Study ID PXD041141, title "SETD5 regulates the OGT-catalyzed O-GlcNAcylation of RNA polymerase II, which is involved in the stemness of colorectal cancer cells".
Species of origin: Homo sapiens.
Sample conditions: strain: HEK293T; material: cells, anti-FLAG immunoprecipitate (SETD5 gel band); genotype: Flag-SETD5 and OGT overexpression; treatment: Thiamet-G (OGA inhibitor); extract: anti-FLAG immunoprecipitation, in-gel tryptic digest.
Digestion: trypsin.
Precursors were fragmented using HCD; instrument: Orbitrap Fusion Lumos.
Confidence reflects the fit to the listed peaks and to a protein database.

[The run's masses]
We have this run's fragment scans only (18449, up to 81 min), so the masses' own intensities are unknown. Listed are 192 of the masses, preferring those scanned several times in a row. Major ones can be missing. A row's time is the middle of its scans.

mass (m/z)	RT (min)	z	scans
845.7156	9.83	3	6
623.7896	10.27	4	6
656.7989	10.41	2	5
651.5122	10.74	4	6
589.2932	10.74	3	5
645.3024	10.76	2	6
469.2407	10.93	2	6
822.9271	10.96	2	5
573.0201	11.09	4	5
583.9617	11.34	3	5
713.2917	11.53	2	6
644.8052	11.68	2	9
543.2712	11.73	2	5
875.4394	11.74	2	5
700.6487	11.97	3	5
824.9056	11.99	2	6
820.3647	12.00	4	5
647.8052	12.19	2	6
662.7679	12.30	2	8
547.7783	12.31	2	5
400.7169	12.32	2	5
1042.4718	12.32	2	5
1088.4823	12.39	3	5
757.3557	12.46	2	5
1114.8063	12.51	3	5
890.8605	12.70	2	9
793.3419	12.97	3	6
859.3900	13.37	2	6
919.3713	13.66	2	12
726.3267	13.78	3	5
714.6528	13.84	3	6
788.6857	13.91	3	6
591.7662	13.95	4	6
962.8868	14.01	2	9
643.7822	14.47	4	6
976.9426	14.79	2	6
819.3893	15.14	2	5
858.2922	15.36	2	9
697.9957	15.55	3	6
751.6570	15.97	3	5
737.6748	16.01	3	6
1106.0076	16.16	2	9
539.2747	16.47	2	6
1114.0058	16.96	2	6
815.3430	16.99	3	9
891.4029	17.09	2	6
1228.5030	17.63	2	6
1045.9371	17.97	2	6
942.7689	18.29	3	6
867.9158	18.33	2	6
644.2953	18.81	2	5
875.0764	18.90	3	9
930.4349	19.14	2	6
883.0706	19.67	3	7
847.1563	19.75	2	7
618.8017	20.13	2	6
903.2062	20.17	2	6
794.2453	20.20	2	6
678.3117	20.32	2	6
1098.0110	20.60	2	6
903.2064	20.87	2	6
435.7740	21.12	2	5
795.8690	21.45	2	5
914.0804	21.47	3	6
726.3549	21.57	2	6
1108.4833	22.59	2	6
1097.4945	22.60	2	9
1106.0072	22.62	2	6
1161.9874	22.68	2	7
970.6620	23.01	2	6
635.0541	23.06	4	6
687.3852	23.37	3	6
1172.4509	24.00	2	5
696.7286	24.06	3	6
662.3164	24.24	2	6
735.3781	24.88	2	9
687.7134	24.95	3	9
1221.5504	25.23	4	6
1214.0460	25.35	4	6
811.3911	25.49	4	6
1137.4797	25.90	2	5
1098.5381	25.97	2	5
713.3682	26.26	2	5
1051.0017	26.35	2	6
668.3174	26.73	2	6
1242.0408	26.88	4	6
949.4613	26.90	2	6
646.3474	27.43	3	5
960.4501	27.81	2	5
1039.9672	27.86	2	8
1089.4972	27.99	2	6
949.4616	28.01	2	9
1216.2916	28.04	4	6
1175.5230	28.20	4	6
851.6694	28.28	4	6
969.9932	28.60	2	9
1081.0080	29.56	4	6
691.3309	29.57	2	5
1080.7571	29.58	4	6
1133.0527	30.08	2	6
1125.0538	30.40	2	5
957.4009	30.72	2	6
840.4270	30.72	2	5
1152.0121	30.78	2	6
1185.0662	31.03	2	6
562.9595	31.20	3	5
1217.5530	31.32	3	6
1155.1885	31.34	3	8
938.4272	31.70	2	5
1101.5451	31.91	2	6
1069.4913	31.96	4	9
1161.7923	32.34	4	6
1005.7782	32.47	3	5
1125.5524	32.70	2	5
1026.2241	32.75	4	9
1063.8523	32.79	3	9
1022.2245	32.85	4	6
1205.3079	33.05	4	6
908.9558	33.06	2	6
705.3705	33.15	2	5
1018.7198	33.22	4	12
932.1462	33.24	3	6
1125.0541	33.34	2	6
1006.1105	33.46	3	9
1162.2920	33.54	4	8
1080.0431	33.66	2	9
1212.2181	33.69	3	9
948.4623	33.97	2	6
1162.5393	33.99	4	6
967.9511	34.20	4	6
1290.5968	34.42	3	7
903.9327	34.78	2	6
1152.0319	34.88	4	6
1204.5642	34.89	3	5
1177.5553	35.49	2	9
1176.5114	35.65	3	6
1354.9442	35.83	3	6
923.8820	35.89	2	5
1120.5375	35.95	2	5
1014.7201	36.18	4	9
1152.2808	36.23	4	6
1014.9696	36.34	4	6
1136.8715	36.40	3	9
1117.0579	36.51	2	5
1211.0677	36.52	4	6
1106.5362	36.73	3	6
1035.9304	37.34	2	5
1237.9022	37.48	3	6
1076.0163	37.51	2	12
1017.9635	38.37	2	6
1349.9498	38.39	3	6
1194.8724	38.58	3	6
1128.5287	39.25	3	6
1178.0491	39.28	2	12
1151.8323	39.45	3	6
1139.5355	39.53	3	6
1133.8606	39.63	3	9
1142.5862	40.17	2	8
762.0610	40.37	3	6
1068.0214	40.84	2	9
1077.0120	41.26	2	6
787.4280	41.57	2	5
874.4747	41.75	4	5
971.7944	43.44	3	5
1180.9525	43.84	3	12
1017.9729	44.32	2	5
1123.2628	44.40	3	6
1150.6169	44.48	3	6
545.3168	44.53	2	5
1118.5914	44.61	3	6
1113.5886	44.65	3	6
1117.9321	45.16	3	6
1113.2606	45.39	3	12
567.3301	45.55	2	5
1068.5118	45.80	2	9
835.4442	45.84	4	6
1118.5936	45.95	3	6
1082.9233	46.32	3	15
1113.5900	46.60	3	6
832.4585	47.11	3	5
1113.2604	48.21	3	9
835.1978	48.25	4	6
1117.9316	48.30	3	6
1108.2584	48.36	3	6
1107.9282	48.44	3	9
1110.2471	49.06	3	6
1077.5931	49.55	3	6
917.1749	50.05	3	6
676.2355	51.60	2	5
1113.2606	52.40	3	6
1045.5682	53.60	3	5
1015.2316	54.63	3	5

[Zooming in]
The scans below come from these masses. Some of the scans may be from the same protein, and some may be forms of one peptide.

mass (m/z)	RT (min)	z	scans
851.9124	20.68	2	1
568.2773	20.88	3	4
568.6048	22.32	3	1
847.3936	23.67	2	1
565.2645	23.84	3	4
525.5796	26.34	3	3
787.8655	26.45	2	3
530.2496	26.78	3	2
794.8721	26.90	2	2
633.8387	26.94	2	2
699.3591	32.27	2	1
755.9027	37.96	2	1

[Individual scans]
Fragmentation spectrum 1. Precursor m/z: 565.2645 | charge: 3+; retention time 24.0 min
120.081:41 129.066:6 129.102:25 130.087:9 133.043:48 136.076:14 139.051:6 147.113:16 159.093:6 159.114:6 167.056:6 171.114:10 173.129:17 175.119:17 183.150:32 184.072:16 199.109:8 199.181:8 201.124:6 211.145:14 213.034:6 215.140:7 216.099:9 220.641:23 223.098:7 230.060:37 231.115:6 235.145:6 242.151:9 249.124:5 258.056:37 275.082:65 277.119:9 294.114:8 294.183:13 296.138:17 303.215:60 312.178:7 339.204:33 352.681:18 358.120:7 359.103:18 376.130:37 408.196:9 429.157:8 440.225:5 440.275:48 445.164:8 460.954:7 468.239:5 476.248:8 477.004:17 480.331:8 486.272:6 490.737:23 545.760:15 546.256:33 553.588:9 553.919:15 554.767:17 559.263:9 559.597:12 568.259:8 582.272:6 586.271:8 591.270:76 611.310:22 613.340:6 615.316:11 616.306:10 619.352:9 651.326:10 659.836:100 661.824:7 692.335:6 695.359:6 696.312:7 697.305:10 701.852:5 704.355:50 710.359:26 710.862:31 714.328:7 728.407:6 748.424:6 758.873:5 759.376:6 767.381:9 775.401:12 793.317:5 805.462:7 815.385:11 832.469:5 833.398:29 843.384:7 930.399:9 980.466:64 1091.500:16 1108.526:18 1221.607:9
Assignments: [(147.113, "y1"), (303.215, "y2"), (440.275, "y3"), (220.641, "y3(2+)"), (591.270, "y4"), (296.138, "y4(2+)"), (704.355, "y5"), (352.681, "y5(2+)"), (833.398, "y6"), (980.466, "y7"), (490.737, "y7(2+)"), (1108.526, "y8"), (554.767, "y8(2+)"), (1221.607, "y9"), (611.310, "y9(2+)"), (659.836, "y10(2+)"), (440.225, "y10(3+)"), (710.359, "y11(2+)"), (767.381, "y12(2+)"), (275.082, "b2"), (376.130, "b3"), (586.271, "b5"), (714.328, "b6"), (129.102, "y1-H2O"), (130.087, "y1-NH3"), (815.385, "y6-H2O"), (408.196, "y6-H2O(2+)"), (1091.500, "y8-NH3"), (545.760, "y8-H2O(2+)"), (546.256, "y8-NH3(2+)"), (651.326, "y10-NH3(2+)"), (701.852, "y11-NH3(2+)"), (758.873, "y12-NH3(2+)"), (258.056, "b2-NH3"), (358.120, "b3-H2O"), (359.103, "b3-NH3"), (568.259, "b5-H2O"), (696.312, "b6-H2O"), (697.305, "b6-NH3"), (843.384, "b7-H2O"), (133.043, "a1"), (559.263, "precursor-H2O(3+)"), (171.114, "internal-TP-CO"), (183.150, "internal-PL-CO"), (199.109, "internal-TP"), (211.145, "internal-PL"), (216.099, "internal-NT"), (242.151, "internal-LQ"), (249.124, "internal-FE-CO"), (277.119, "internal-FE"), (339.204, "internal-PLQ"), (445.164, "internal-C(+47.98)HR"), (486.272, "internal-PLQF"), (615.316, "internal-PLQFE"), (120.081, "immonium F"), (559.597, "precursor-H2O(3+) isotope"), (710.862, "y11(2+) isotope"), (759.376, "y12-NH3(2+) isotope")]
First choice: C(+57.02)NTPLQFELC(+47.98)HRK
Probability: 90%
Source protein: Histone-lysine N-methyltransferase SETD5 (SETD5, Q9C0A6)

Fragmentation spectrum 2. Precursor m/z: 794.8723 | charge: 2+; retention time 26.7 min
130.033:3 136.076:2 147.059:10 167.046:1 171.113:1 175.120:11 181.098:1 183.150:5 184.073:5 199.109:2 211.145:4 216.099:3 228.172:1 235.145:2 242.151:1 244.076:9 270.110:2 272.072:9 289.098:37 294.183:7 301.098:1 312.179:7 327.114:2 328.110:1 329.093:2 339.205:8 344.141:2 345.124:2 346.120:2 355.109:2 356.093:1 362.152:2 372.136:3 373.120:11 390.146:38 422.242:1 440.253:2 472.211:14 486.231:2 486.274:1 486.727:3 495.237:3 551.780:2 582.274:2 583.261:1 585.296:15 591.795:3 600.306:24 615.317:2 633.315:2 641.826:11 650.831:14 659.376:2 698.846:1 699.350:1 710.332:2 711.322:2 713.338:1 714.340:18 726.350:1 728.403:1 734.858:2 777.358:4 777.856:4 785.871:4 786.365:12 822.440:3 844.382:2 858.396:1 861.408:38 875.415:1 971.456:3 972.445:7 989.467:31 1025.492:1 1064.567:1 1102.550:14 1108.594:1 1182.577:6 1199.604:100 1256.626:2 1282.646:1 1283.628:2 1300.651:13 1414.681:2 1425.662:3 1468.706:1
Assignments: [(175.120, "y1"), (312.179, "y2"), (472.211, "y3"), (585.296, "y4"), (714.340, "y5"), (861.408, "y6"), (989.467, "y7"), (495.237, "y7(2+)"), (1102.550, "y8"), (551.780, "y8(2+)"), (1199.604, "y9"), (600.306, "y9(2+)"), (1300.651, "y10"), (650.831, "y10(2+)"), (289.098, "b2"), (390.146, "b3"), (875.415, "b7"), (844.382, "y6-NH3"), (971.456, "y7-H2O"), (972.445, "y7-NH3"), (486.231, "y7-H2O(2+)"), (486.727, "y7-NH3(2+)"), (1182.577, "y9-NH3"), (591.795, "y9-NH3(2+)"), (1282.646, "y10-H2O"), (1283.628, "y10-NH3"), (641.826, "y10-H2O(2+)"), (698.846, "y11-H2O(2+)"), (272.072, "b2-NH3"), (372.136, "b3-H2O"), (373.120, "b3-NH3"), (582.274, "b5-H2O"), (583.261, "b5-NH3"), (710.332, "b6-H2O"), (711.322, "b6-NH3"), (147.059, "a1"), (362.152, "a3"), (785.871, "precursor-H2O(2+)"), (786.365, "precursor-NH3(2+)"), (171.113, "internal-TP-CO"), (181.098, "internal-TP-H2O"), (183.150, "internal-PL-CO"), (199.109, "internal-TP"), (211.145, "internal-PL"), (216.099, "internal-NT"), (242.151, "internal-LQ"), (339.205, "internal-PLQ"), (440.253, "internal-TPLQ"), (486.274, "internal-PLQF"), (615.317, "internal-PLQFE"), (728.403, "internal-PLQFEL"), (699.350, "y11-H2O(2+) isotope")]
First choice: C(+71.04)NTPLQFELC(+57.02)HR
Probability: 70%
Also possible: another sequence or form 30%
Source protein: Histone-lysine N-methyltransferase SETD5 (SETD5, Q9C0A6), if the peptide is right

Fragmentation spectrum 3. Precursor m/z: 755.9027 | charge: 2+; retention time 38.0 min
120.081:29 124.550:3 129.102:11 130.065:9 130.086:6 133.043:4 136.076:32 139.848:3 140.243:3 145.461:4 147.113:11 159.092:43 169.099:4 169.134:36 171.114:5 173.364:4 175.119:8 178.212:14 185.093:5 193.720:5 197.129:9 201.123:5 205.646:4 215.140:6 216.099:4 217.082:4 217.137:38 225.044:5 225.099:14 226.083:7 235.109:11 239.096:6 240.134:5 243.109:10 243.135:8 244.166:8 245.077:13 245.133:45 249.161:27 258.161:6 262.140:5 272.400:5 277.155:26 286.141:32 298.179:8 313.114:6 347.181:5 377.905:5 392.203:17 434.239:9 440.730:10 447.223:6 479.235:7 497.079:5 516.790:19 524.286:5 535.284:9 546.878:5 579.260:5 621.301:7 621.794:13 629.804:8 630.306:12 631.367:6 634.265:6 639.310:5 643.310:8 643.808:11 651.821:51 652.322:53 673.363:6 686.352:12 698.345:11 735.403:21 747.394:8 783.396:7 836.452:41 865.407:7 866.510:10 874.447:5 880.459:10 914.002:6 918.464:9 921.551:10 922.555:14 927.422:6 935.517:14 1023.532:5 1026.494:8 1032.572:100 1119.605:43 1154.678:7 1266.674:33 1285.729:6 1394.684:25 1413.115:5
Assignments: [(175.119, "y1"), (434.239, "y4"), (535.284, "y5"), (735.403, "y7"), (836.452, "y8"), (935.517, "y9"), (1032.572, "y10"), (516.790, "y10(2+)"), (1119.605, "y11"), (1266.674, "y12"), (245.133, "b2"), (392.203, "b3"), (479.235, "b4"), (217.137, "a2"), (747.394, "precursor-NH3(2+)"), (298.179, "internal-PVT"), (120.081, "immonium F")]
First choice: LMFSPVTSLTTASR
Probability: 99%
Source protein: Histone-lysine N-methyltransferase SETD5 (SETD5, Q9C0A6)

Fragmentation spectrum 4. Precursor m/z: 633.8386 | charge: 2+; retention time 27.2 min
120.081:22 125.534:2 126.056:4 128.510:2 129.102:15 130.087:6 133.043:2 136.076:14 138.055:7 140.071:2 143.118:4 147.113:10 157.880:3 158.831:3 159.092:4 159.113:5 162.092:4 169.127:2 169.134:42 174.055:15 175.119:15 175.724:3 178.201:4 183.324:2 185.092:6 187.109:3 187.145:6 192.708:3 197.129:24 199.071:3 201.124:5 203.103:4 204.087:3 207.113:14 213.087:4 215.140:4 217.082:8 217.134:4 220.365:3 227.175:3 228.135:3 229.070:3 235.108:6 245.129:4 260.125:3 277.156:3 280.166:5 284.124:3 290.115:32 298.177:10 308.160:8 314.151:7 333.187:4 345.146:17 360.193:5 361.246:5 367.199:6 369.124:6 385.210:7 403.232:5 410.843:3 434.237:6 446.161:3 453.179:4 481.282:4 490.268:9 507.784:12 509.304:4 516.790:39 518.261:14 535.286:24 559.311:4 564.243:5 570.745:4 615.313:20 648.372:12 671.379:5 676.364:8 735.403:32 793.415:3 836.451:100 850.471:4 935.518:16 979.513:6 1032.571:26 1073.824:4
Against scan 3, the neutral mass is about 244.13 Da lighter. Recurring here: that scan's y1, y4, y5, y7, y8, y9, y10 and y10(2+). Shifted by that mass: that scan's b4 to 235.108 (b2 here).
Assignments: [(175.119, "y1"), (333.187, "y3"), (434.237, "y4"), (535.286, "y5"), (648.372, "y6"), (735.403, "y7"), (836.451, "y8"), (935.518, "y9"), (1032.571, "y10"), (516.790, "y10(2+)"), (235.108, "b2"), (518.261, "y5-NH3"), (507.784, "y10-H2O(2+)"), (314.151, "b3-H2O"), (207.113, "a2"), (169.134, "internal-PV-CO"), (185.092, "internal-SP"), (187.145, "internal-LT-CO"), (197.129, "internal-PV"), (201.124, "internal-VT"), (203.103, "internal-TT"), (215.140, "internal-LT"), (260.125, "internal-TAS"), (280.166, "internal-PVT-H2O"), (298.177, "internal-PVT"), (385.210, "internal-SPVT"), (120.081, "immonium F")]
First choice: FSPVTSLTTASR
Probability: 99%
Source protein: Histone-lysine N-methyltransferase SETD5 (SETD5, Q9C0A6)

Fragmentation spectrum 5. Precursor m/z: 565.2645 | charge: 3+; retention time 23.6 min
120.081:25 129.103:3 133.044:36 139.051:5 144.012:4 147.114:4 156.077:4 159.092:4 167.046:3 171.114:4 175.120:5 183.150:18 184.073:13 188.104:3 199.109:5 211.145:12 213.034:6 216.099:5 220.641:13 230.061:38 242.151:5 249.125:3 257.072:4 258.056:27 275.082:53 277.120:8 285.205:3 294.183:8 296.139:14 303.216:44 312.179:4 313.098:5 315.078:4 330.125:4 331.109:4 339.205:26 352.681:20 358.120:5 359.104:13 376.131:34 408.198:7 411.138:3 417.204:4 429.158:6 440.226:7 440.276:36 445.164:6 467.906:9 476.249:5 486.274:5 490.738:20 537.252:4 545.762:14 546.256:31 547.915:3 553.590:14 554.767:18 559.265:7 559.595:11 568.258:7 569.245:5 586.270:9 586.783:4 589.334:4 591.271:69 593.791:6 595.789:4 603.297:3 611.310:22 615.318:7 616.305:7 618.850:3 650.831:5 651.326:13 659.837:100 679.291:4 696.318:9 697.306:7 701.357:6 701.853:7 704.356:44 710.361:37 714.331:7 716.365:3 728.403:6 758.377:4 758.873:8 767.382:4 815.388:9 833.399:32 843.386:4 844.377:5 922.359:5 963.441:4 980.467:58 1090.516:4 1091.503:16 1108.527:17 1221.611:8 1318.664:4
Same precursor as scan 1 and at about the same time. Recurring here: scan 1's y8, y8(2+), y9, y9(2+), y10(2+), y10(3+), y11(2+) and y12(2+).
Assignments: [(147.114, "y1"), (303.216, "y2"), (440.276, "y3"), (220.641, "y3(2+)"), (591.271, "y4"), (296.139, "y4(2+)"), (704.356, "y5"), (352.681, "y5(2+)"), (833.399, "y6"), (417.204, "y6(2+)"), (980.467, "y7"), (490.738, "y7(2+)"), (1108.527, "y8"), (554.767, "y8(2+)"), (1221.611, "y9"), (611.310, "y9(2+)"), (1318.664, "y10"), (659.837, "y10(2+)"), (440.226, "y10(3+)"), (710.361, "y11(2+)"), (767.382, "y12(2+)"), (275.082, "b2"), (376.131, "b3"), (586.270, "b5"), (714.331, "b6"), (129.103, "y1-H2O"), (285.205, "y2-H2O"), (815.388, "y6-H2O"), (408.198, "y6-H2O(2+)"), (963.441, "y7-NH3"), (1090.516, "y8-H2O"), (1091.503, "y8-NH3"), (545.762, "y8-H2O(2+)"), (546.256, "y8-NH3(2+)"), (650.831, "y10-H2O(2+)"), (651.326, "y10-NH3(2+)"), (701.357, "y11-H2O(2+)"), (701.853, "y11-NH3(2+)"), (758.377, "y12-H2O(2+)"), (758.873, "y12-NH3(2+)"), (257.072, "b2-H2O"), (258.056, "b2-NH3"), (358.120, "b3-H2O"), (359.104, "b3-NH3"), (568.258, "b5-H2O"), (569.245, "b5-NH3"), (696.318, "b6-H2O"), (697.306, "b6-NH3"), (843.386, "b7-H2O"), (844.377, "b7-NH3"), (133.044, "a1"), (559.265, "precursor-H2O(3+)"), (559.595, "precursor-NH3(3+)"), (171.114, "internal-TP-CO"), (183.150, "internal-PL-CO"), (188.104, "internal-NT-CO"), (199.109, "internal-TP"), (211.145, "internal-PL"), (216.099, "internal-NT"), (242.151, "internal-LQ"), (249.125, "internal-FE-CO"), (277.120, "internal-FE"), (339.205, "internal-PLQ"), (445.164, "internal-C(+47.98)HR"), (486.274, "internal-PLQF"), (615.318, "internal-PLQFE"), (728.403, "internal-PLQFEL"), (120.081, "immonium F")]
First choice: C(+57.02)NTPLQFELC(+47.98)HRK
Probability: 90%
Source protein: Histone-lysine N-methyltransferase SETD5 (SETD5, Q9C0A6)

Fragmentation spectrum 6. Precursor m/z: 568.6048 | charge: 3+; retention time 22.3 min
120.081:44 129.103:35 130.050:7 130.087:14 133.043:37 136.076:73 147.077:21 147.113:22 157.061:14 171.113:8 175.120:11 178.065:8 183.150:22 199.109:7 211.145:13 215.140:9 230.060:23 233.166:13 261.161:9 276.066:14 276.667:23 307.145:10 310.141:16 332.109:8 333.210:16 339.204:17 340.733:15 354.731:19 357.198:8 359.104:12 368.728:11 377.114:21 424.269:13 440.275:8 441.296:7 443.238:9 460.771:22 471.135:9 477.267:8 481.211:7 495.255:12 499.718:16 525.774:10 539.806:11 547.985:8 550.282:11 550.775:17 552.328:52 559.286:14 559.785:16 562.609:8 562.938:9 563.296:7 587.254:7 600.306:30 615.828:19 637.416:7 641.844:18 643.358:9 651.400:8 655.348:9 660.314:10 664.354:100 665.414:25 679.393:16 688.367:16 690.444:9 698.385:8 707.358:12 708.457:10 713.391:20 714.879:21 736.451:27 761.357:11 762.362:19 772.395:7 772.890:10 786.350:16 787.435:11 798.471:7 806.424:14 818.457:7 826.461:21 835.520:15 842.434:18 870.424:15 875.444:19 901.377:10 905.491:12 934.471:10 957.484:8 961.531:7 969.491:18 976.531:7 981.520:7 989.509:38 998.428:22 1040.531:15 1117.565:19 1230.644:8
Against scan 1, this peptide measures about 10.02 Da heavier. Shared peaks include that scan's y1 and y3. Moved by the same mass, divided by the ion's charge: scan 1's y12(2+) to 772.395.
Assignments: [(147.113, "y1"), (440.275, "y3"), (600.306, "y4"), (713.391, "y5"), (357.198, "y5(2+)"), (842.434, "y6"), (989.509, "y7"), (495.255, "y7(2+)"), (1117.565, "y8"), (559.286, "y8(2+)"), (1230.644, "y9"), (615.828, "y9(2+)"), (664.354, "y10(2+)"), (443.238, "y10(3+)"), (714.879, "y11(2+)"), (772.395, "y12(2+)"), (276.066, "b2"), (377.114, "b3"), (587.254, "b5"), (129.103, "y1-H2O"), (130.087, "y1-NH3"), (550.282, "y8-H2O(2+)"), (550.775, "y8-NH3(2+)"), (655.348, "y10-H2O(2+)"), (359.104, "b3-H2O"), (133.043, "a1"), (562.609, "precursor-H2O(3+)"), (339.204, "internal-PLQ"), (120.081, "immonium F"), (559.785, "y8(2+) isotope"), (562.938, "precursor-H2O(3+) isotope"), (772.890, "y12(2+) isotope")]
First choice: C(+57.02)N(+0.98)TPLQFELC(+57.02)HRK
Probability: 99%
Source protein: Histone-lysine N-methyltransferase SETD5 (SETD5, Q9C0A6)

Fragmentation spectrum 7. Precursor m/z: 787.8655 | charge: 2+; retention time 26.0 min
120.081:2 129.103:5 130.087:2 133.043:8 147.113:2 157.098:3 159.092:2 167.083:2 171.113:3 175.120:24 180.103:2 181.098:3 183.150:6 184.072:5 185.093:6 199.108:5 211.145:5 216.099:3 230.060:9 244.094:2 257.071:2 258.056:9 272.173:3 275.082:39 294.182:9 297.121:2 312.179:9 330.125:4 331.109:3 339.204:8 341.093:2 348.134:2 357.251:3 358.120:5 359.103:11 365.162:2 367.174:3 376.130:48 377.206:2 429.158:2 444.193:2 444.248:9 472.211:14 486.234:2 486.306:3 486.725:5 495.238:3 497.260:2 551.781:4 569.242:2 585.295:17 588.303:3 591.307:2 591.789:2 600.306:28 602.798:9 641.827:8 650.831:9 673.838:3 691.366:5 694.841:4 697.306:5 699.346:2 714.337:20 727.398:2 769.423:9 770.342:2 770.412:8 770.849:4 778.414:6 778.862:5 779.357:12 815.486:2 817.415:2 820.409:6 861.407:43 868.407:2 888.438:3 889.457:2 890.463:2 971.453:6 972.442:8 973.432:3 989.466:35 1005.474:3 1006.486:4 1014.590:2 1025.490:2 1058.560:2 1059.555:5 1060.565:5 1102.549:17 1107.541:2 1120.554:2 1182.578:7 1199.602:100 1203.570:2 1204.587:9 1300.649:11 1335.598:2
Relative to scan 1, this peptide measures about 119.06 Da lighter. Recurring here: that scan's b2 and b3. Moved by the same mass, divided by the ion's charge: scan 1's y4 to 472.211 (y3 here), y5 to 585.295 (y4 here), y8 to 989.466 (y7 here), y8(2+) to 495.238 (y7(2+) here), y9 to 1102.549 (y8 here).
Assignments: [(175.120, "y1"), (312.179, "y2"), (472.211, "y3"), (585.295, "y4"), (989.466, "y7"), (495.238, "y7(2+)"), (1102.549, "y8"), (551.781, "y8(2+)"), (1199.602, "y9"), (600.306, "y9(2+)"), (1300.649, "y10"), (650.831, "y10(2+)"), (275.082, "b2"), (376.130, "b3"), (971.453, "y7-H2O"), (486.234, "y7-H2O(2+)"), (486.725, "y7-NH3(2+)"), (1182.578, "y9-NH3"), (591.789, "y9-NH3(2+)"), (641.827, "y10-H2O(2+)"), (257.071, "b2-H2O"), (258.056, "b2-NH3"), (358.120, "b3-H2O"), (359.103, "b3-NH3"), (569.242, "b5-NH3"), (697.306, "b6-NH3"), (133.043, "a1"), (348.134, "a3"), (778.862, "precursor-H2O(2+)"), (779.357, "precursor-NH3(2+)"), (171.113, "internal-TP-CO"), (181.098, "internal-TP-H2O"), (183.150, "internal-PL-CO"), (199.108, "internal-TP"), (211.145, "internal-PL"), (216.099, "internal-NT"), (339.204, "internal-PLQ"), (120.081, "immonium F")]
First choice: C(+57.02)NTPLQFELC(+57.02)HR
Probability: 99%
Source protein: Histone-lysine N-methyltransferase SETD5 (SETD5, Q9C0A6)

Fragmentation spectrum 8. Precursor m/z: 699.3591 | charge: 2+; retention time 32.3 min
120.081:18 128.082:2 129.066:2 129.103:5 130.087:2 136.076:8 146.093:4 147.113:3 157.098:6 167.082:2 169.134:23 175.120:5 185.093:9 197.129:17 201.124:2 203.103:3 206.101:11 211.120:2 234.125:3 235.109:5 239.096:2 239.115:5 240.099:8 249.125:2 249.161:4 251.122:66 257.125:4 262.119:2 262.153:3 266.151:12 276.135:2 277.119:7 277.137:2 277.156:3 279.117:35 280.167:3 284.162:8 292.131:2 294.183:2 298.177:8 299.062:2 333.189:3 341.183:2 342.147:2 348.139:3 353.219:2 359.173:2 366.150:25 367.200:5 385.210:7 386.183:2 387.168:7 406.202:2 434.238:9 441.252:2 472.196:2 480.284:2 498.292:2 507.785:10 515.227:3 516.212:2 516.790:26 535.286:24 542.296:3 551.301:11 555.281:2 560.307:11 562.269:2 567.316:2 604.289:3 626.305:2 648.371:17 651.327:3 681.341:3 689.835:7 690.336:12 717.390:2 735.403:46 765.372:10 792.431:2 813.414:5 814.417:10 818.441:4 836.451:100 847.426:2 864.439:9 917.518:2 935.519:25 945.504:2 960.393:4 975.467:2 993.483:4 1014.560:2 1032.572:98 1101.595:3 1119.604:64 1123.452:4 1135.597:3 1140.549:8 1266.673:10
Against scan 3, this peptide measures about 113.09 Da lighter. Shared peaks include scan 3's y5, y7, y8, y9, y10, y10(2+), y11 and y12. Shifted by that mass: scan 3's b3 to 279.117 (b2 here), b4 to 366.150 (b3 here).
Assignments: [(175.120, "y1"), (262.153, "y2"), (333.189, "y3"), (434.238, "y4"), (535.286, "y5"), (648.371, "y6"), (735.403, "y7"), (836.451, "y8"), (935.519, "y9"), (1032.572, "y10"), (516.790, "y10(2+)"), (1119.604, "y11"), (560.307, "y11(2+)"), (1266.673, "y12"), (279.117, "b2"), (366.150, "b3"), (562.269, "b5"), (717.390, "y7-H2O"), (818.441, "y8-H2O"), (917.518, "y9-H2O"), (1014.560, "y10-H2O"), (507.785, "y10-H2O(2+)"), (1101.595, "y11-H2O"), (551.301, "y11-H2O(2+)"), (348.139, "b3-H2O"), (251.122, "a2"), (157.098, "internal-SP-CO"), (167.082, "internal-SP-H2O"), (169.134, "internal-PV-CO"), (185.093, "internal-SP"), (197.129, "internal-PV"), (201.124, "internal-VT"), (203.103, "internal-TT"), (235.109, "internal-FS"), (266.151, "internal-SPV-H2O"), (280.167, "internal-PVT-H2O"), (284.162, "internal-SPV"), (298.177, "internal-PVT"), (385.210, "internal-SPVT"), (498.292, "internal-PVTSL"), (120.081, "immonium F")]
First choice: MFSPVTSLTTASR
Probability: 99%
Source protein: Histone-lysine N-methyltransferase SETD5 (SETD5, Q9C0A6)

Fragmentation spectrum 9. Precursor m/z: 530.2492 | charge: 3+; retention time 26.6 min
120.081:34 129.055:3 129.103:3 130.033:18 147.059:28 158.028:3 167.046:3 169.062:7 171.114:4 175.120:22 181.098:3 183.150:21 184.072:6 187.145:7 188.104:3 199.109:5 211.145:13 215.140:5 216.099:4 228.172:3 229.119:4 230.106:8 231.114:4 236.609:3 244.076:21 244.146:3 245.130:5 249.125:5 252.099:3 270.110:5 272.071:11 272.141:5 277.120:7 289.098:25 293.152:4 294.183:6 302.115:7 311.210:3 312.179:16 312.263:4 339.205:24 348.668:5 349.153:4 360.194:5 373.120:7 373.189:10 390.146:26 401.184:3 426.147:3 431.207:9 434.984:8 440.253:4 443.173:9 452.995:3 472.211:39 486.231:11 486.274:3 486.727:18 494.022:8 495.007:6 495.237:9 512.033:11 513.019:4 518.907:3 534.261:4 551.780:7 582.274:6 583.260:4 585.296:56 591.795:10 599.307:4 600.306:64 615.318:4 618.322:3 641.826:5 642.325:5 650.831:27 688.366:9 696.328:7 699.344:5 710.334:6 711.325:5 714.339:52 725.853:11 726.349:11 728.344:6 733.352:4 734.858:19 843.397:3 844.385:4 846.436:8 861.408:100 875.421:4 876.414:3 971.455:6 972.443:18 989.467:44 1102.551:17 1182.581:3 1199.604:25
Against scan 7, the neutral mass is about 14.01 Da heavier. The peaks in common include that scan's y4, y7, y7(2+), y8, y8(2+), y9, y9(2+) and y10(2+). Moved by the same mass: scan 7's b2 to 289.098, b3 to 390.146.
Assignments: [(175.120, "y1"), (312.179, "y2"), (472.211, "y3"), (236.609, "y3(2+)"), (585.296, "y4"), (293.152, "y4(2+)"), (714.339, "y5"), (861.408, "y6"), (431.207, "y6(2+)"), (989.467, "y7"), (495.237, "y7(2+)"), (1102.551, "y8"), (551.780, "y8(2+)"), (1199.604, "y9"), (600.306, "y9(2+)"), (650.831, "y10(2+)"), (289.098, "b2"), (390.146, "b3"), (728.344, "b6"), (696.328, "y5-H2O"), (348.668, "y5-H2O(2+)"), (843.397, "y6-H2O"), (844.385, "y6-NH3"), (971.455, "y7-H2O"), (972.443, "y7-NH3"), (486.231, "y7-H2O(2+)"), (486.727, "y7-NH3(2+)"), (1182.581, "y9-NH3"), (591.795, "y9-NH3(2+)"), (641.826, "y10-H2O(2+)"), (699.344, "y11-NH3(2+)"), (272.071, "b2-NH3"), (373.120, "b3-NH3"), (582.274, "b5-H2O"), (583.260, "b5-NH3"), (710.334, "b6-H2O"), (147.059, "a1"), (171.114, "internal-TP-CO"), (181.098, "internal-TP-H2O"), (183.150, "internal-PL-CO"), (188.104, "internal-NT-CO"), (199.109, "internal-TP"), (211.145, "internal-PL"), (216.099, "internal-NT"), (249.125, "internal-FE-CO"), (277.120, "internal-FE"), (339.205, "internal-PLQ"), (440.253, "internal-TPLQ"), (486.274, "internal-PLQF"), (615.318, "internal-PLQFE"), (120.081, "immonium F"), (642.325, "y10-H2O(2+) isotope")]
First choice: C(+71.04)NTPLQFELC(+57.02)HR
Probability: 75%
Also possible: another sequence or form 25%
Source protein: Histone-lysine N-methyltransferase SETD5 (SETD5, Q9C0A6), if the peptide is right

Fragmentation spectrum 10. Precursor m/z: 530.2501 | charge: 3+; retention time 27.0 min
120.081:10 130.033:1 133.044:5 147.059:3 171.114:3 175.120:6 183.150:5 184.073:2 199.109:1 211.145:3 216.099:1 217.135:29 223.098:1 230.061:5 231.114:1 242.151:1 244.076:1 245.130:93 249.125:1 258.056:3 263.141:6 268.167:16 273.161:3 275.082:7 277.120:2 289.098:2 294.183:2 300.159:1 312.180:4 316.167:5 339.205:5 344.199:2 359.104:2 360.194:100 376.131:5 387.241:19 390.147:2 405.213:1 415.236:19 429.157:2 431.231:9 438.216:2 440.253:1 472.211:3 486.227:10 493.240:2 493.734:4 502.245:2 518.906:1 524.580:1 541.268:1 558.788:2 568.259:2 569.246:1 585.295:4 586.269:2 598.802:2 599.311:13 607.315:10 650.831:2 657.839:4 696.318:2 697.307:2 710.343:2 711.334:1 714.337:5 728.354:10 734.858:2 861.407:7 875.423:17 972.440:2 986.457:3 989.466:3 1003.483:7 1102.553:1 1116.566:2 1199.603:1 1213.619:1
Compared with scan 7, the neutral mass is about 14.01 Da heavier. The peaks in common include that scan's b2, b3, y1 and y2. Moved by the same mass, divided by the ion's charge: that scan's y3 to 486.227, y4 to 599.311, y7 to 1003.483, y7(2+) to 502.245, y8 to 1116.566.
Assignments: [(175.120, "y1"), (312.180, "y2"), (486.227, "y3"), (599.311, "y4"), (300.159, "y4(2+)"), (728.354, "y5"), (875.423, "y6"), (438.216, "y6(2+)"), (1003.483, "y7"), (502.245, "y7(2+)"), (1116.566, "y8"), (558.788, "y8(2+)"), (1213.619, "y9"), (607.315, "y9(2+)"), (405.213, "y9(3+)"), (657.839, "y10(2+)"), (275.082, "b2"), (376.131, "b3"), (586.269, "b5"), (710.343, "y5-H2O"), (711.334, "y5-NH3"), (986.457, "y7-NH3"), (493.240, "y7-H2O(2+)"), (493.734, "y7-NH3(2+)"), (598.802, "y9-NH3(2+)"), (258.056, "b2-NH3"), (359.104, "b3-NH3"), (568.259, "b5-H2O"), (569.246, "b5-NH3"), (696.318, "b6-H2O"), (697.307, "b6-NH3"), (133.044, "a1"), (524.580, "precursor-NH3(3+)"), (339.205, "internal-PLQ"), (440.253, "internal-TPLQ"), (120.081, "immonium F")]
First choice: C(+57.02)NTPLQFELC(+71.04)HR
Probability: 90%
Source protein: Histone-lysine N-methyltransferase SETD5 (SETD5, Q9C0A6)

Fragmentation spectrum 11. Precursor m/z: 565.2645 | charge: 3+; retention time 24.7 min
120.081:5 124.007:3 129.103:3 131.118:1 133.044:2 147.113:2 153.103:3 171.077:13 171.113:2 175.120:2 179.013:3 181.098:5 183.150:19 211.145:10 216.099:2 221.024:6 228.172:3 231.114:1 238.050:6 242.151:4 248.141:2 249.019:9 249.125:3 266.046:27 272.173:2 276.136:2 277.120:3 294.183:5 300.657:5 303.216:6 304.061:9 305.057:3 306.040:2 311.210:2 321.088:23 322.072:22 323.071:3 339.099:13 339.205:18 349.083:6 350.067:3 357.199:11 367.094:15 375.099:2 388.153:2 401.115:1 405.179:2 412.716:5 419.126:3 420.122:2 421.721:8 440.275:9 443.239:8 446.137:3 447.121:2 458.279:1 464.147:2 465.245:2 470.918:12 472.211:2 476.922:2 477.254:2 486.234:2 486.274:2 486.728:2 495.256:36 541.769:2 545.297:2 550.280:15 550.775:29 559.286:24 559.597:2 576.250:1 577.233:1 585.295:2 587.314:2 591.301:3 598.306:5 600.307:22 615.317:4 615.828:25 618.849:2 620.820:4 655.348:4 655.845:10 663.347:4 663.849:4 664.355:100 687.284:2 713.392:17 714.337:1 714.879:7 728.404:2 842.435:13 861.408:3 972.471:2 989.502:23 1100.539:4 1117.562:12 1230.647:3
The same precursor as scan 1. A modification may sit on another residue here, which would move the fragments between the two sites. Recurring here: that scan's y1, y2 and y3.
Assignments: [(147.113, "y1"), (303.216, "y2"), (440.275, "y3"), (600.307, "y4"), (300.657, "y4(2+)"), (713.392, "y5"), (357.199, "y5(2+)"), (842.435, "y6"), (421.721, "y6(2+)"), (989.502, "y7"), (495.256, "y7(2+)"), (1117.562, "y8"), (559.286, "y8(2+)"), (1230.647, "y9"), (615.828, "y9(2+)"), (664.355, "y10(2+)"), (443.239, "y10(3+)"), (714.879, "y11(2+)"), (476.922, "y11(3+)"), (266.046, "b2"), (367.094, "b3"), (464.147, "b4"), (577.233, "b5"), (129.103, "y1-H2O"), (412.716, "y6-H2O(2+)"), (972.471, "y7-NH3"), (1100.539, "y8-NH3"), (550.280, "y8-H2O(2+)"), (550.775, "y8-NH3(2+)"), (655.348, "y10-H2O(2+)"), (655.845, "y10-NH3(2+)"), (249.019, "b2-NH3"), (349.083, "b3-H2O"), (350.067, "b3-NH3"), (446.137, "b4-H2O"), (447.121, "b4-NH3"), (687.284, "b6-H2O"), (124.007, "a1"), (238.050, "a2"), (339.099, "a3"), (559.597, "precursor-NH3(3+)"), (183.150, "internal-PL-CO"), (211.145, "internal-PL"), (216.099, "internal-NT"), (242.151, "internal-LQ"), (248.141, "internal-QF-CO"), (249.125, "internal-FE-CO"), (276.136, "internal-QF"), (277.120, "internal-FE"), (339.205, "internal-PLQ"), (405.179, "internal-QFE"), (486.274, "internal-PLQF"), (615.317, "internal-PLQFE"), (728.404, "internal-PLQFEL"), (120.081, "immonium F"), (133.044, "immonium C(cam)"), (477.254, "y11(3+) isotope")]
First choice: C(+47.98)NTPLQFELC(+57.02)HRK
Probability: 85%
Also possible: another sequence or form 15%
Source protein: Histone-lysine N-methyltransferase SETD5 (SETD5, Q9C0A6)

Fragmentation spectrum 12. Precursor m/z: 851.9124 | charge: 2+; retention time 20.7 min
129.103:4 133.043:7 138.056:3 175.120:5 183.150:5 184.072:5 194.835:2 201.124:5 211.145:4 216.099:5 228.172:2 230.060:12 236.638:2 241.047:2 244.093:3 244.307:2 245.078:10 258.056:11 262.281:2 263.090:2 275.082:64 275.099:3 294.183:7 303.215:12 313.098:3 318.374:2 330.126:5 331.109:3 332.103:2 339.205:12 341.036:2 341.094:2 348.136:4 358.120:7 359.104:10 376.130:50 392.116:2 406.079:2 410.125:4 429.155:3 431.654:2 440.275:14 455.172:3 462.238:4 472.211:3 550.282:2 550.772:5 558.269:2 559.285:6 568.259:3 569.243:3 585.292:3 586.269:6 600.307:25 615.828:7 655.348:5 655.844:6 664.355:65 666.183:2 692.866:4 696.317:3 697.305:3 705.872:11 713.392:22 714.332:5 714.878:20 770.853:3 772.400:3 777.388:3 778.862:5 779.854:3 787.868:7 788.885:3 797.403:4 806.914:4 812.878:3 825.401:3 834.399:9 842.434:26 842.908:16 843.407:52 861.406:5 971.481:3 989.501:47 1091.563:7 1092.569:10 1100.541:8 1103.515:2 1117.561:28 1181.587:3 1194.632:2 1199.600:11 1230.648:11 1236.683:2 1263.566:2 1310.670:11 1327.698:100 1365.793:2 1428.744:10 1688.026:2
Compared with scan 6, this peptide measures about 0.98 Da lighter. The peaks in common include that scan's y6, y7, y8, y8(2+), y9, y9(2+), y10(2+) and y11(2+). Moved by the same mass: scan 6's b2 to 275.082, b3 to 376.130, b5 to 586.269.
Assignments: [(303.215, "y2"), (440.275, "y3"), (600.307, "y4"), (713.392, "y5"), (842.434, "y6"), (989.501, "y7"), (1117.561, "y8"), (559.285, "y8(2+)"), (1230.648, "y9"), (615.828, "y9(2+)"), (1327.698, "y10"), (664.355, "y10(2+)"), (1428.744, "y11"), (714.878, "y11(2+)"), (275.082, "b2"), (376.130, "b3"), (586.269, "b5"), (714.332, "b6"), (1103.515, "b9"), (1263.566, "b10"), (778.862, "b12(2+)"), (129.103, "y1-H2O"), (825.401, "y6-NH3"), (1100.541, "y8-NH3"), (550.282, "y8-H2O(2+)"), (550.772, "y8-NH3(2+)"), (1310.670, "y10-NH3"), (655.348, "y10-H2O(2+)"), (655.844, "y10-NH3(2+)"), (705.872, "y11-H2O(2+)"), (258.056, "b2-NH3"), (358.120, "b3-H2O"), (359.104, "b3-NH3"), (455.172, "b4-H2O"), (568.259, "b5-H2O"), (569.243, "b5-NH3"), (696.317, "b6-H2O"), (697.305, "b6-NH3"), (133.043, "a1"), (348.136, "a3"), (558.269, "a5"), (842.908, "precursor-H2O(2+)"), (843.407, "precursor-NH3(2+)"), (183.150, "internal-PL-CO"), (211.145, "internal-PL"), (216.099, "internal-NT"), (339.205, "internal-PLQ")]
First choice: C(+57.02)NTPLQFELC(+57.02)HRK
Probability: 99%
Source protein: Histone-lysine N-methyltransferase SETD5 (SETD5, Q9C0A6)

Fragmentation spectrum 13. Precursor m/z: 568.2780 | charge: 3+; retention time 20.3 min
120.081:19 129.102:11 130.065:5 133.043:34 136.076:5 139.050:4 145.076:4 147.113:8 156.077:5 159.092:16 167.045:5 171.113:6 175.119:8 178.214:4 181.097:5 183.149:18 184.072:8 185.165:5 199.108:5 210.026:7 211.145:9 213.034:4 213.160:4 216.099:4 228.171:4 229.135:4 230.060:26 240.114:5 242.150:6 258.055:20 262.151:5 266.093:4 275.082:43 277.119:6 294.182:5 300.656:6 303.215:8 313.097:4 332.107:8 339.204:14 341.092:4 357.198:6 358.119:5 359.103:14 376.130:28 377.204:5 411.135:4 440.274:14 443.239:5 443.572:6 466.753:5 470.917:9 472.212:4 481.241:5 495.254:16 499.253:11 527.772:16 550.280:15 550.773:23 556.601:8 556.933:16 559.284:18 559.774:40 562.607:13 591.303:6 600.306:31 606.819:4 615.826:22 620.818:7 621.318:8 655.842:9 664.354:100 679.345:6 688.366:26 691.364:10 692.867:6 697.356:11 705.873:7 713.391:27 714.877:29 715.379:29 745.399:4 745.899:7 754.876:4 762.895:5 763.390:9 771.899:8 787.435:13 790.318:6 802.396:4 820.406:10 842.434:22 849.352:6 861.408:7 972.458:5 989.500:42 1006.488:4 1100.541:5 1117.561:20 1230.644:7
Same neutral mass as scan 12, in a different charge state and at about the same time. The peaks in common include scan 12's y6, y7, y8, y8(2+), y9, y9(2+), y10(2+) and y11(2+).
Assignments: [(147.113, "y1"), (303.215, "y2"), (440.274, "y3"), (600.306, "y4"), (300.656, "y4(2+)"), (713.391, "y5"), (357.198, "y5(2+)"), (842.434, "y6"), (989.500, "y7"), (495.254, "y7(2+)"), (1117.561, "y8"), (559.284, "y8(2+)"), (1230.644, "y9"), (615.826, "y9(2+)"), (664.354, "y10(2+)"), (443.239, "y10(3+)"), (714.877, "y11(2+)"), (771.899, "y12(2+)"), (275.082, "b2"), (376.130, "b3"), (129.102, "y1-H2O"), (1100.541, "y8-NH3"), (550.280, "y8-H2O(2+)"), (550.773, "y8-NH3(2+)"), (606.819, "y9-H2O(2+)"), (655.842, "y10-NH3(2+)"), (705.873, "y11-H2O(2+)"), (762.895, "y12-H2O(2+)"), (763.390, "y12-NH3(2+)"), (258.055, "b2-NH3"), (358.119, "b3-H2O"), (359.103, "b3-NH3"), (133.043, "a1"), (562.607, "precursor-NH3(3+)"), (171.113, "internal-TP-CO"), (181.097, "internal-TP-H2O"), (183.149, "internal-PL-CO"), (199.108, "internal-TP"), (211.145, "internal-PL"), (216.099, "internal-NT"), (242.150, "internal-LQ"), (277.119, "internal-FE"), (339.204, "internal-PLQ"), (120.081, "immonium F"), (443.572, "y10(3+) isotope"), (715.379, "y11(2+) isotope")]
First choice: C(+57.02)NTPLQFELC(+57.02)HRK
Probability: 99%
Source protein: Histone-lysine N-methyltransferase SETD5 (SETD5, Q9C0A6)

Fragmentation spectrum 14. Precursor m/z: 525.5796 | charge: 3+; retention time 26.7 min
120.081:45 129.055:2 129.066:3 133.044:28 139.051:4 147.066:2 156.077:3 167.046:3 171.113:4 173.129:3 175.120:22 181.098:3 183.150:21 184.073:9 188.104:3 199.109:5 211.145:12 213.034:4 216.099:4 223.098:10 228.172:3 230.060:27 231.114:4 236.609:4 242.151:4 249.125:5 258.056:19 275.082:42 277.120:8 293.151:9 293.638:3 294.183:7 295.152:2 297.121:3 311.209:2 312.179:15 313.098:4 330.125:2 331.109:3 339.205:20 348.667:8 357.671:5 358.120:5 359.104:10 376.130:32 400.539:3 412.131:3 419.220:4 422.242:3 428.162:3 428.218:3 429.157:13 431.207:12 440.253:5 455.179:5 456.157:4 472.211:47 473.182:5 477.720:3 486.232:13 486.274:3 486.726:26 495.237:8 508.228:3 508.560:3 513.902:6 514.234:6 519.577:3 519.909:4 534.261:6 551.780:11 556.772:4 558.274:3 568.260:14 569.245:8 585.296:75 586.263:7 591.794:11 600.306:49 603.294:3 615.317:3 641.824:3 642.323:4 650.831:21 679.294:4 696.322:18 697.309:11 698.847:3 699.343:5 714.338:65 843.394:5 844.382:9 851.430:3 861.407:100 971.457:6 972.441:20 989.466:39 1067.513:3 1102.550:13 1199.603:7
The same neutral mass as scan 7, in a different charge state. Recurring here: that scan's y4, y7, y7(2+), y8, y8(2+), y9, y9(2+) and y10(2+).
Assignments: [(175.120, "y1"), (312.179, "y2"), (472.211, "y3"), (236.609, "y3(2+)"), (585.296, "y4"), (293.151, "y4(2+)"), (357.671, "y5(2+)"), (431.207, "y6(2+)"), (989.466, "y7"), (495.237, "y7(2+)"), (1102.550, "y8"), (551.780, "y8(2+)"), (1199.603, "y9"), (600.306, "y9(2+)"), (400.539, "y9(3+)"), (650.831, "y10(2+)"), (275.082, "b2"), (376.130, "b3"), (473.182, "b4"), (586.263, "b5"), (295.152, "y2-NH3"), (348.667, "y5-H2O(2+)"), (971.457, "y7-H2O"), (486.232, "y7-H2O(2+)"), (486.726, "y7-NH3(2+)"), (591.794, "y9-NH3(2+)"), (641.824, "y10-H2O(2+)"), (642.323, "y10-NH3(2+)"), (698.847, "y11-H2O(2+)"), (699.343, "y11-NH3(2+)"), (258.056, "b2-NH3"), (358.120, "b3-H2O"), (359.104, "b3-NH3"), (456.157, "b4-NH3"), (568.260, "b5-H2O"), (569.245, "b5-NH3"), (696.322, "b6-H2O"), (843.394, "b7-H2O"), (133.044, "a1"), (558.274, "a5"), (519.577, "precursor-H2O(3+)"), (519.909, "precursor-NH3(3+)"), (171.113, "internal-TP-CO"), (181.098, "internal-TP-H2O"), (183.150, "internal-PL-CO"), (188.104, "internal-NT-CO"), (199.109, "internal-TP"), (211.145, "internal-PL"), (216.099, "internal-NT"), (242.151, "internal-LQ"), (249.125, "internal-FE-CO"), (277.120, "internal-FE"), (339.205, "internal-PLQ"), (440.253, "internal-TPLQ"), (486.274, "internal-PLQF"), (615.317, "internal-PLQFE"), (120.081, "immonium F")]
First choice: C(+57.02)NTPLQFELC(+57.02)HR
Probability: 99%
Source protein: Histone-lysine N-methyltransferase SETD5 (SETD5, Q9C0A6)

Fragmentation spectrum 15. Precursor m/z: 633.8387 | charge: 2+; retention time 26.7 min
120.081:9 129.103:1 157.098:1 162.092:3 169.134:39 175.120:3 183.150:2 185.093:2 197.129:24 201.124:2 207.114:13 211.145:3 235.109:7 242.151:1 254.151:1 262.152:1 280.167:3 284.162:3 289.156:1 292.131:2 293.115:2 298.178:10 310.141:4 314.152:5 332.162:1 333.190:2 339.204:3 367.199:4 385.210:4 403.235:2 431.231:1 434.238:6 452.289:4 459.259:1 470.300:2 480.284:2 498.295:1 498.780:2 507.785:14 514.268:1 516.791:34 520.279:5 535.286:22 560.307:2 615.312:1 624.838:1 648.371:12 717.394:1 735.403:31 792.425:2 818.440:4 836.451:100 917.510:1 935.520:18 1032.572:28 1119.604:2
Same precursor as scan 4 and at about the same time. The peaks in common include that scan's y4, y5, y6, y7, y8, y9, y10 and y10(2+).
Assignments: [(175.120, "y1"), (262.152, "y2"), (333.190, "y3"), (434.238, "y4"), (535.286, "y5"), (648.371, "y6"), (735.403, "y7"), (836.451, "y8"), (935.520, "y9"), (1032.572, "y10"), (516.791, "y10(2+)"), (1119.604, "y11"), (560.307, "y11(2+)"), (235.109, "b2"), (332.162, "b3"), (431.231, "b4"), (717.394, "y7-H2O"), (818.440, "y8-H2O"), (917.510, "y9-H2O"), (459.259, "y9-H2O(2+)"), (507.785, "y10-H2O(2+)"), (314.152, "b3-H2O"), (514.268, "b5-H2O"), (207.114, "a2"), (403.235, "a4"), (624.838, "precursor-H2O(2+)"), (157.098, "internal-SP-CO"), (169.134, "internal-PV-CO"), (185.093, "internal-SP"), (197.129, "internal-PV"), (201.124, "internal-VT"), (280.167, "internal-PVT-H2O"), (284.162, "internal-SPV"), (298.178, "internal-PVT"), (385.210, "internal-SPVT"), (498.295, "internal-PVTSL"), (120.081, "immonium F")]
First choice: FSPVTSLTTASR
Probability: 99%
Source protein: Histone-lysine N-methyltransferase SETD5 (SETD5, Q9C0A6)

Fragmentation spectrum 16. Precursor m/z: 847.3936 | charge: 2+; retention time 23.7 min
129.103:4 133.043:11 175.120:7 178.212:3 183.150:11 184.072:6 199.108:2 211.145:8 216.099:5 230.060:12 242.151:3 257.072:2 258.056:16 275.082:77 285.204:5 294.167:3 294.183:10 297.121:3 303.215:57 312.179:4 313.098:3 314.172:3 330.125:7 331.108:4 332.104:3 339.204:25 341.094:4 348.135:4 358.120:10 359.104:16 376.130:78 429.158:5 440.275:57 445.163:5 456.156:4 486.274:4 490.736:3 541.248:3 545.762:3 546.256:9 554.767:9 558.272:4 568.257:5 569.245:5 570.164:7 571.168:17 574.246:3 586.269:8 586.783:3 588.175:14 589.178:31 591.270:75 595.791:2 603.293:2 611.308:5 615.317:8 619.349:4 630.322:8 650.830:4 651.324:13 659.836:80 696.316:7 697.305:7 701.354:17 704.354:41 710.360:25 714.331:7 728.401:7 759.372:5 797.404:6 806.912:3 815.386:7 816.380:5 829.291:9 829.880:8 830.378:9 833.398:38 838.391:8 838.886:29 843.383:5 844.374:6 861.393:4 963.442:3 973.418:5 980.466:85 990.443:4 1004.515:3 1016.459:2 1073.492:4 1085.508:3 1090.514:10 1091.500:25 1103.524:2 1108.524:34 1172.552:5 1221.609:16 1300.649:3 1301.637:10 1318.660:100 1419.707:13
Same neutral mass as scan 1, at another charge and at about the same time. Recurring here: that scan's y7, y7(2+), y8, y8(2+), y9, y9(2+), y10(2+) and y11(2+).
Assignments: [(303.215, "y2"), (440.275, "y3"), (591.270, "y4"), (704.354, "y5"), (833.398, "y6"), (980.466, "y7"), (490.736, "y7(2+)"), (1108.524, "y8"), (554.767, "y8(2+)"), (1221.609, "y9"), (611.308, "y9(2+)"), (1318.660, "y10"), (659.836, "y10(2+)"), (1419.707, "y11"), (710.360, "y11(2+)"), (275.082, "b2"), (376.130, "b3"), (586.269, "b5"), (714.331, "b6"), (861.393, "b7"), (990.443, "b8"), (1103.524, "b9"), (129.103, "y1-H2O"), (285.204, "y2-H2O"), (574.246, "y4-NH3"), (815.386, "y6-H2O"), (963.442, "y7-NH3"), (1090.514, "y8-H2O"), (1091.500, "y8-NH3"), (545.762, "y8-H2O(2+)"), (546.256, "y8-NH3(2+)"), (1300.649, "y10-H2O"), (1301.637, "y10-NH3"), (650.830, "y10-H2O(2+)"), (651.324, "y10-NH3(2+)"), (701.354, "y11-H2O(2+)"), (257.072, "b2-H2O"), (258.056, "b2-NH3"), (358.120, "b3-H2O"), (359.104, "b3-NH3"), (456.156, "b4-NH3"), (568.257, "b5-H2O"), (569.245, "b5-NH3"), (696.316, "b6-H2O"), (697.305, "b6-NH3"), (843.383, "b7-H2O"), (844.374, "b7-NH3"), (973.418, "b8-NH3"), (1085.508, "b9-H2O"), (133.043, "a1"), (348.135, "a3"), (558.272, "a5"), (838.391, "precursor-H2O(2+)"), (838.886, "precursor-NH3(2+)"), (183.150, "internal-PL-CO"), (199.108, "internal-TP"), (211.145, "internal-PL"), (216.099, "internal-NT"), (242.151, "internal-LQ"), (294.167, "internal-HR"), (339.204, "internal-PLQ"), (445.163, "internal-C(+47.98)HR"), (486.274, "internal-PLQF"), (615.317, "internal-PLQFE"), (728.401, "internal-PLQFEL")]
First choice: C(+57.02)NTPLQFELC(+47.98)HRK
Probability: 90%
Source protein: Histone-lysine N-methyltransferase SETD5 (SETD5, Q9C0A6)

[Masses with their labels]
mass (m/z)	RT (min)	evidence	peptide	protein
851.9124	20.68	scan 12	C(+57.02)NTPLQFELC(+57.02)HRK	SETD5
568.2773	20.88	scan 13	C(+57.02)NTPLQFELC(+57.02)HRK	SETD5
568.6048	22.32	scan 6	C(+57.02)N(+0.98)TPLQFELC(+57.02)HRK	SETD5
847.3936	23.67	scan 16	C(+57.02)NTPLQFELC(+47.98)HRK	SETD5
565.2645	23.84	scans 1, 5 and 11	C(+57.02)NTPLQFELC(+47.98)HRK	SETD5
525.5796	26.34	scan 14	C(+57.02)NTPLQFELC(+57.02)HR	SETD5
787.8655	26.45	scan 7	C(+57.02)NTPLQFELC(+57.02)HR	SETD5
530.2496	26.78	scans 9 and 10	C(+57.02)NTPLQFELC(+71.04)HR	SETD5
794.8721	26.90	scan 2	C(+71.04)NTPLQFELC(+57.02)HR (uncertain)	SETD5, if the peptide is right
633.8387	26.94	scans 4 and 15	FSPVTSLTTASR	SETD5
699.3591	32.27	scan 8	MFSPVTSLTTASR	SETD5
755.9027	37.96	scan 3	LMFSPVTSLTTASR	SETD5

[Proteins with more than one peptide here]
- Scans 1, 3, 4, 5, 6, 7, 8, 10, 11, 12, 13, 14, 15 and 16: 5 peptides of Histone-lysine N-methyltransferase SETD5 (SETD5, Q9C0A6). These scans cover residues 887-913 of its 1442 residues. Scans 2 and 9 may belong here too.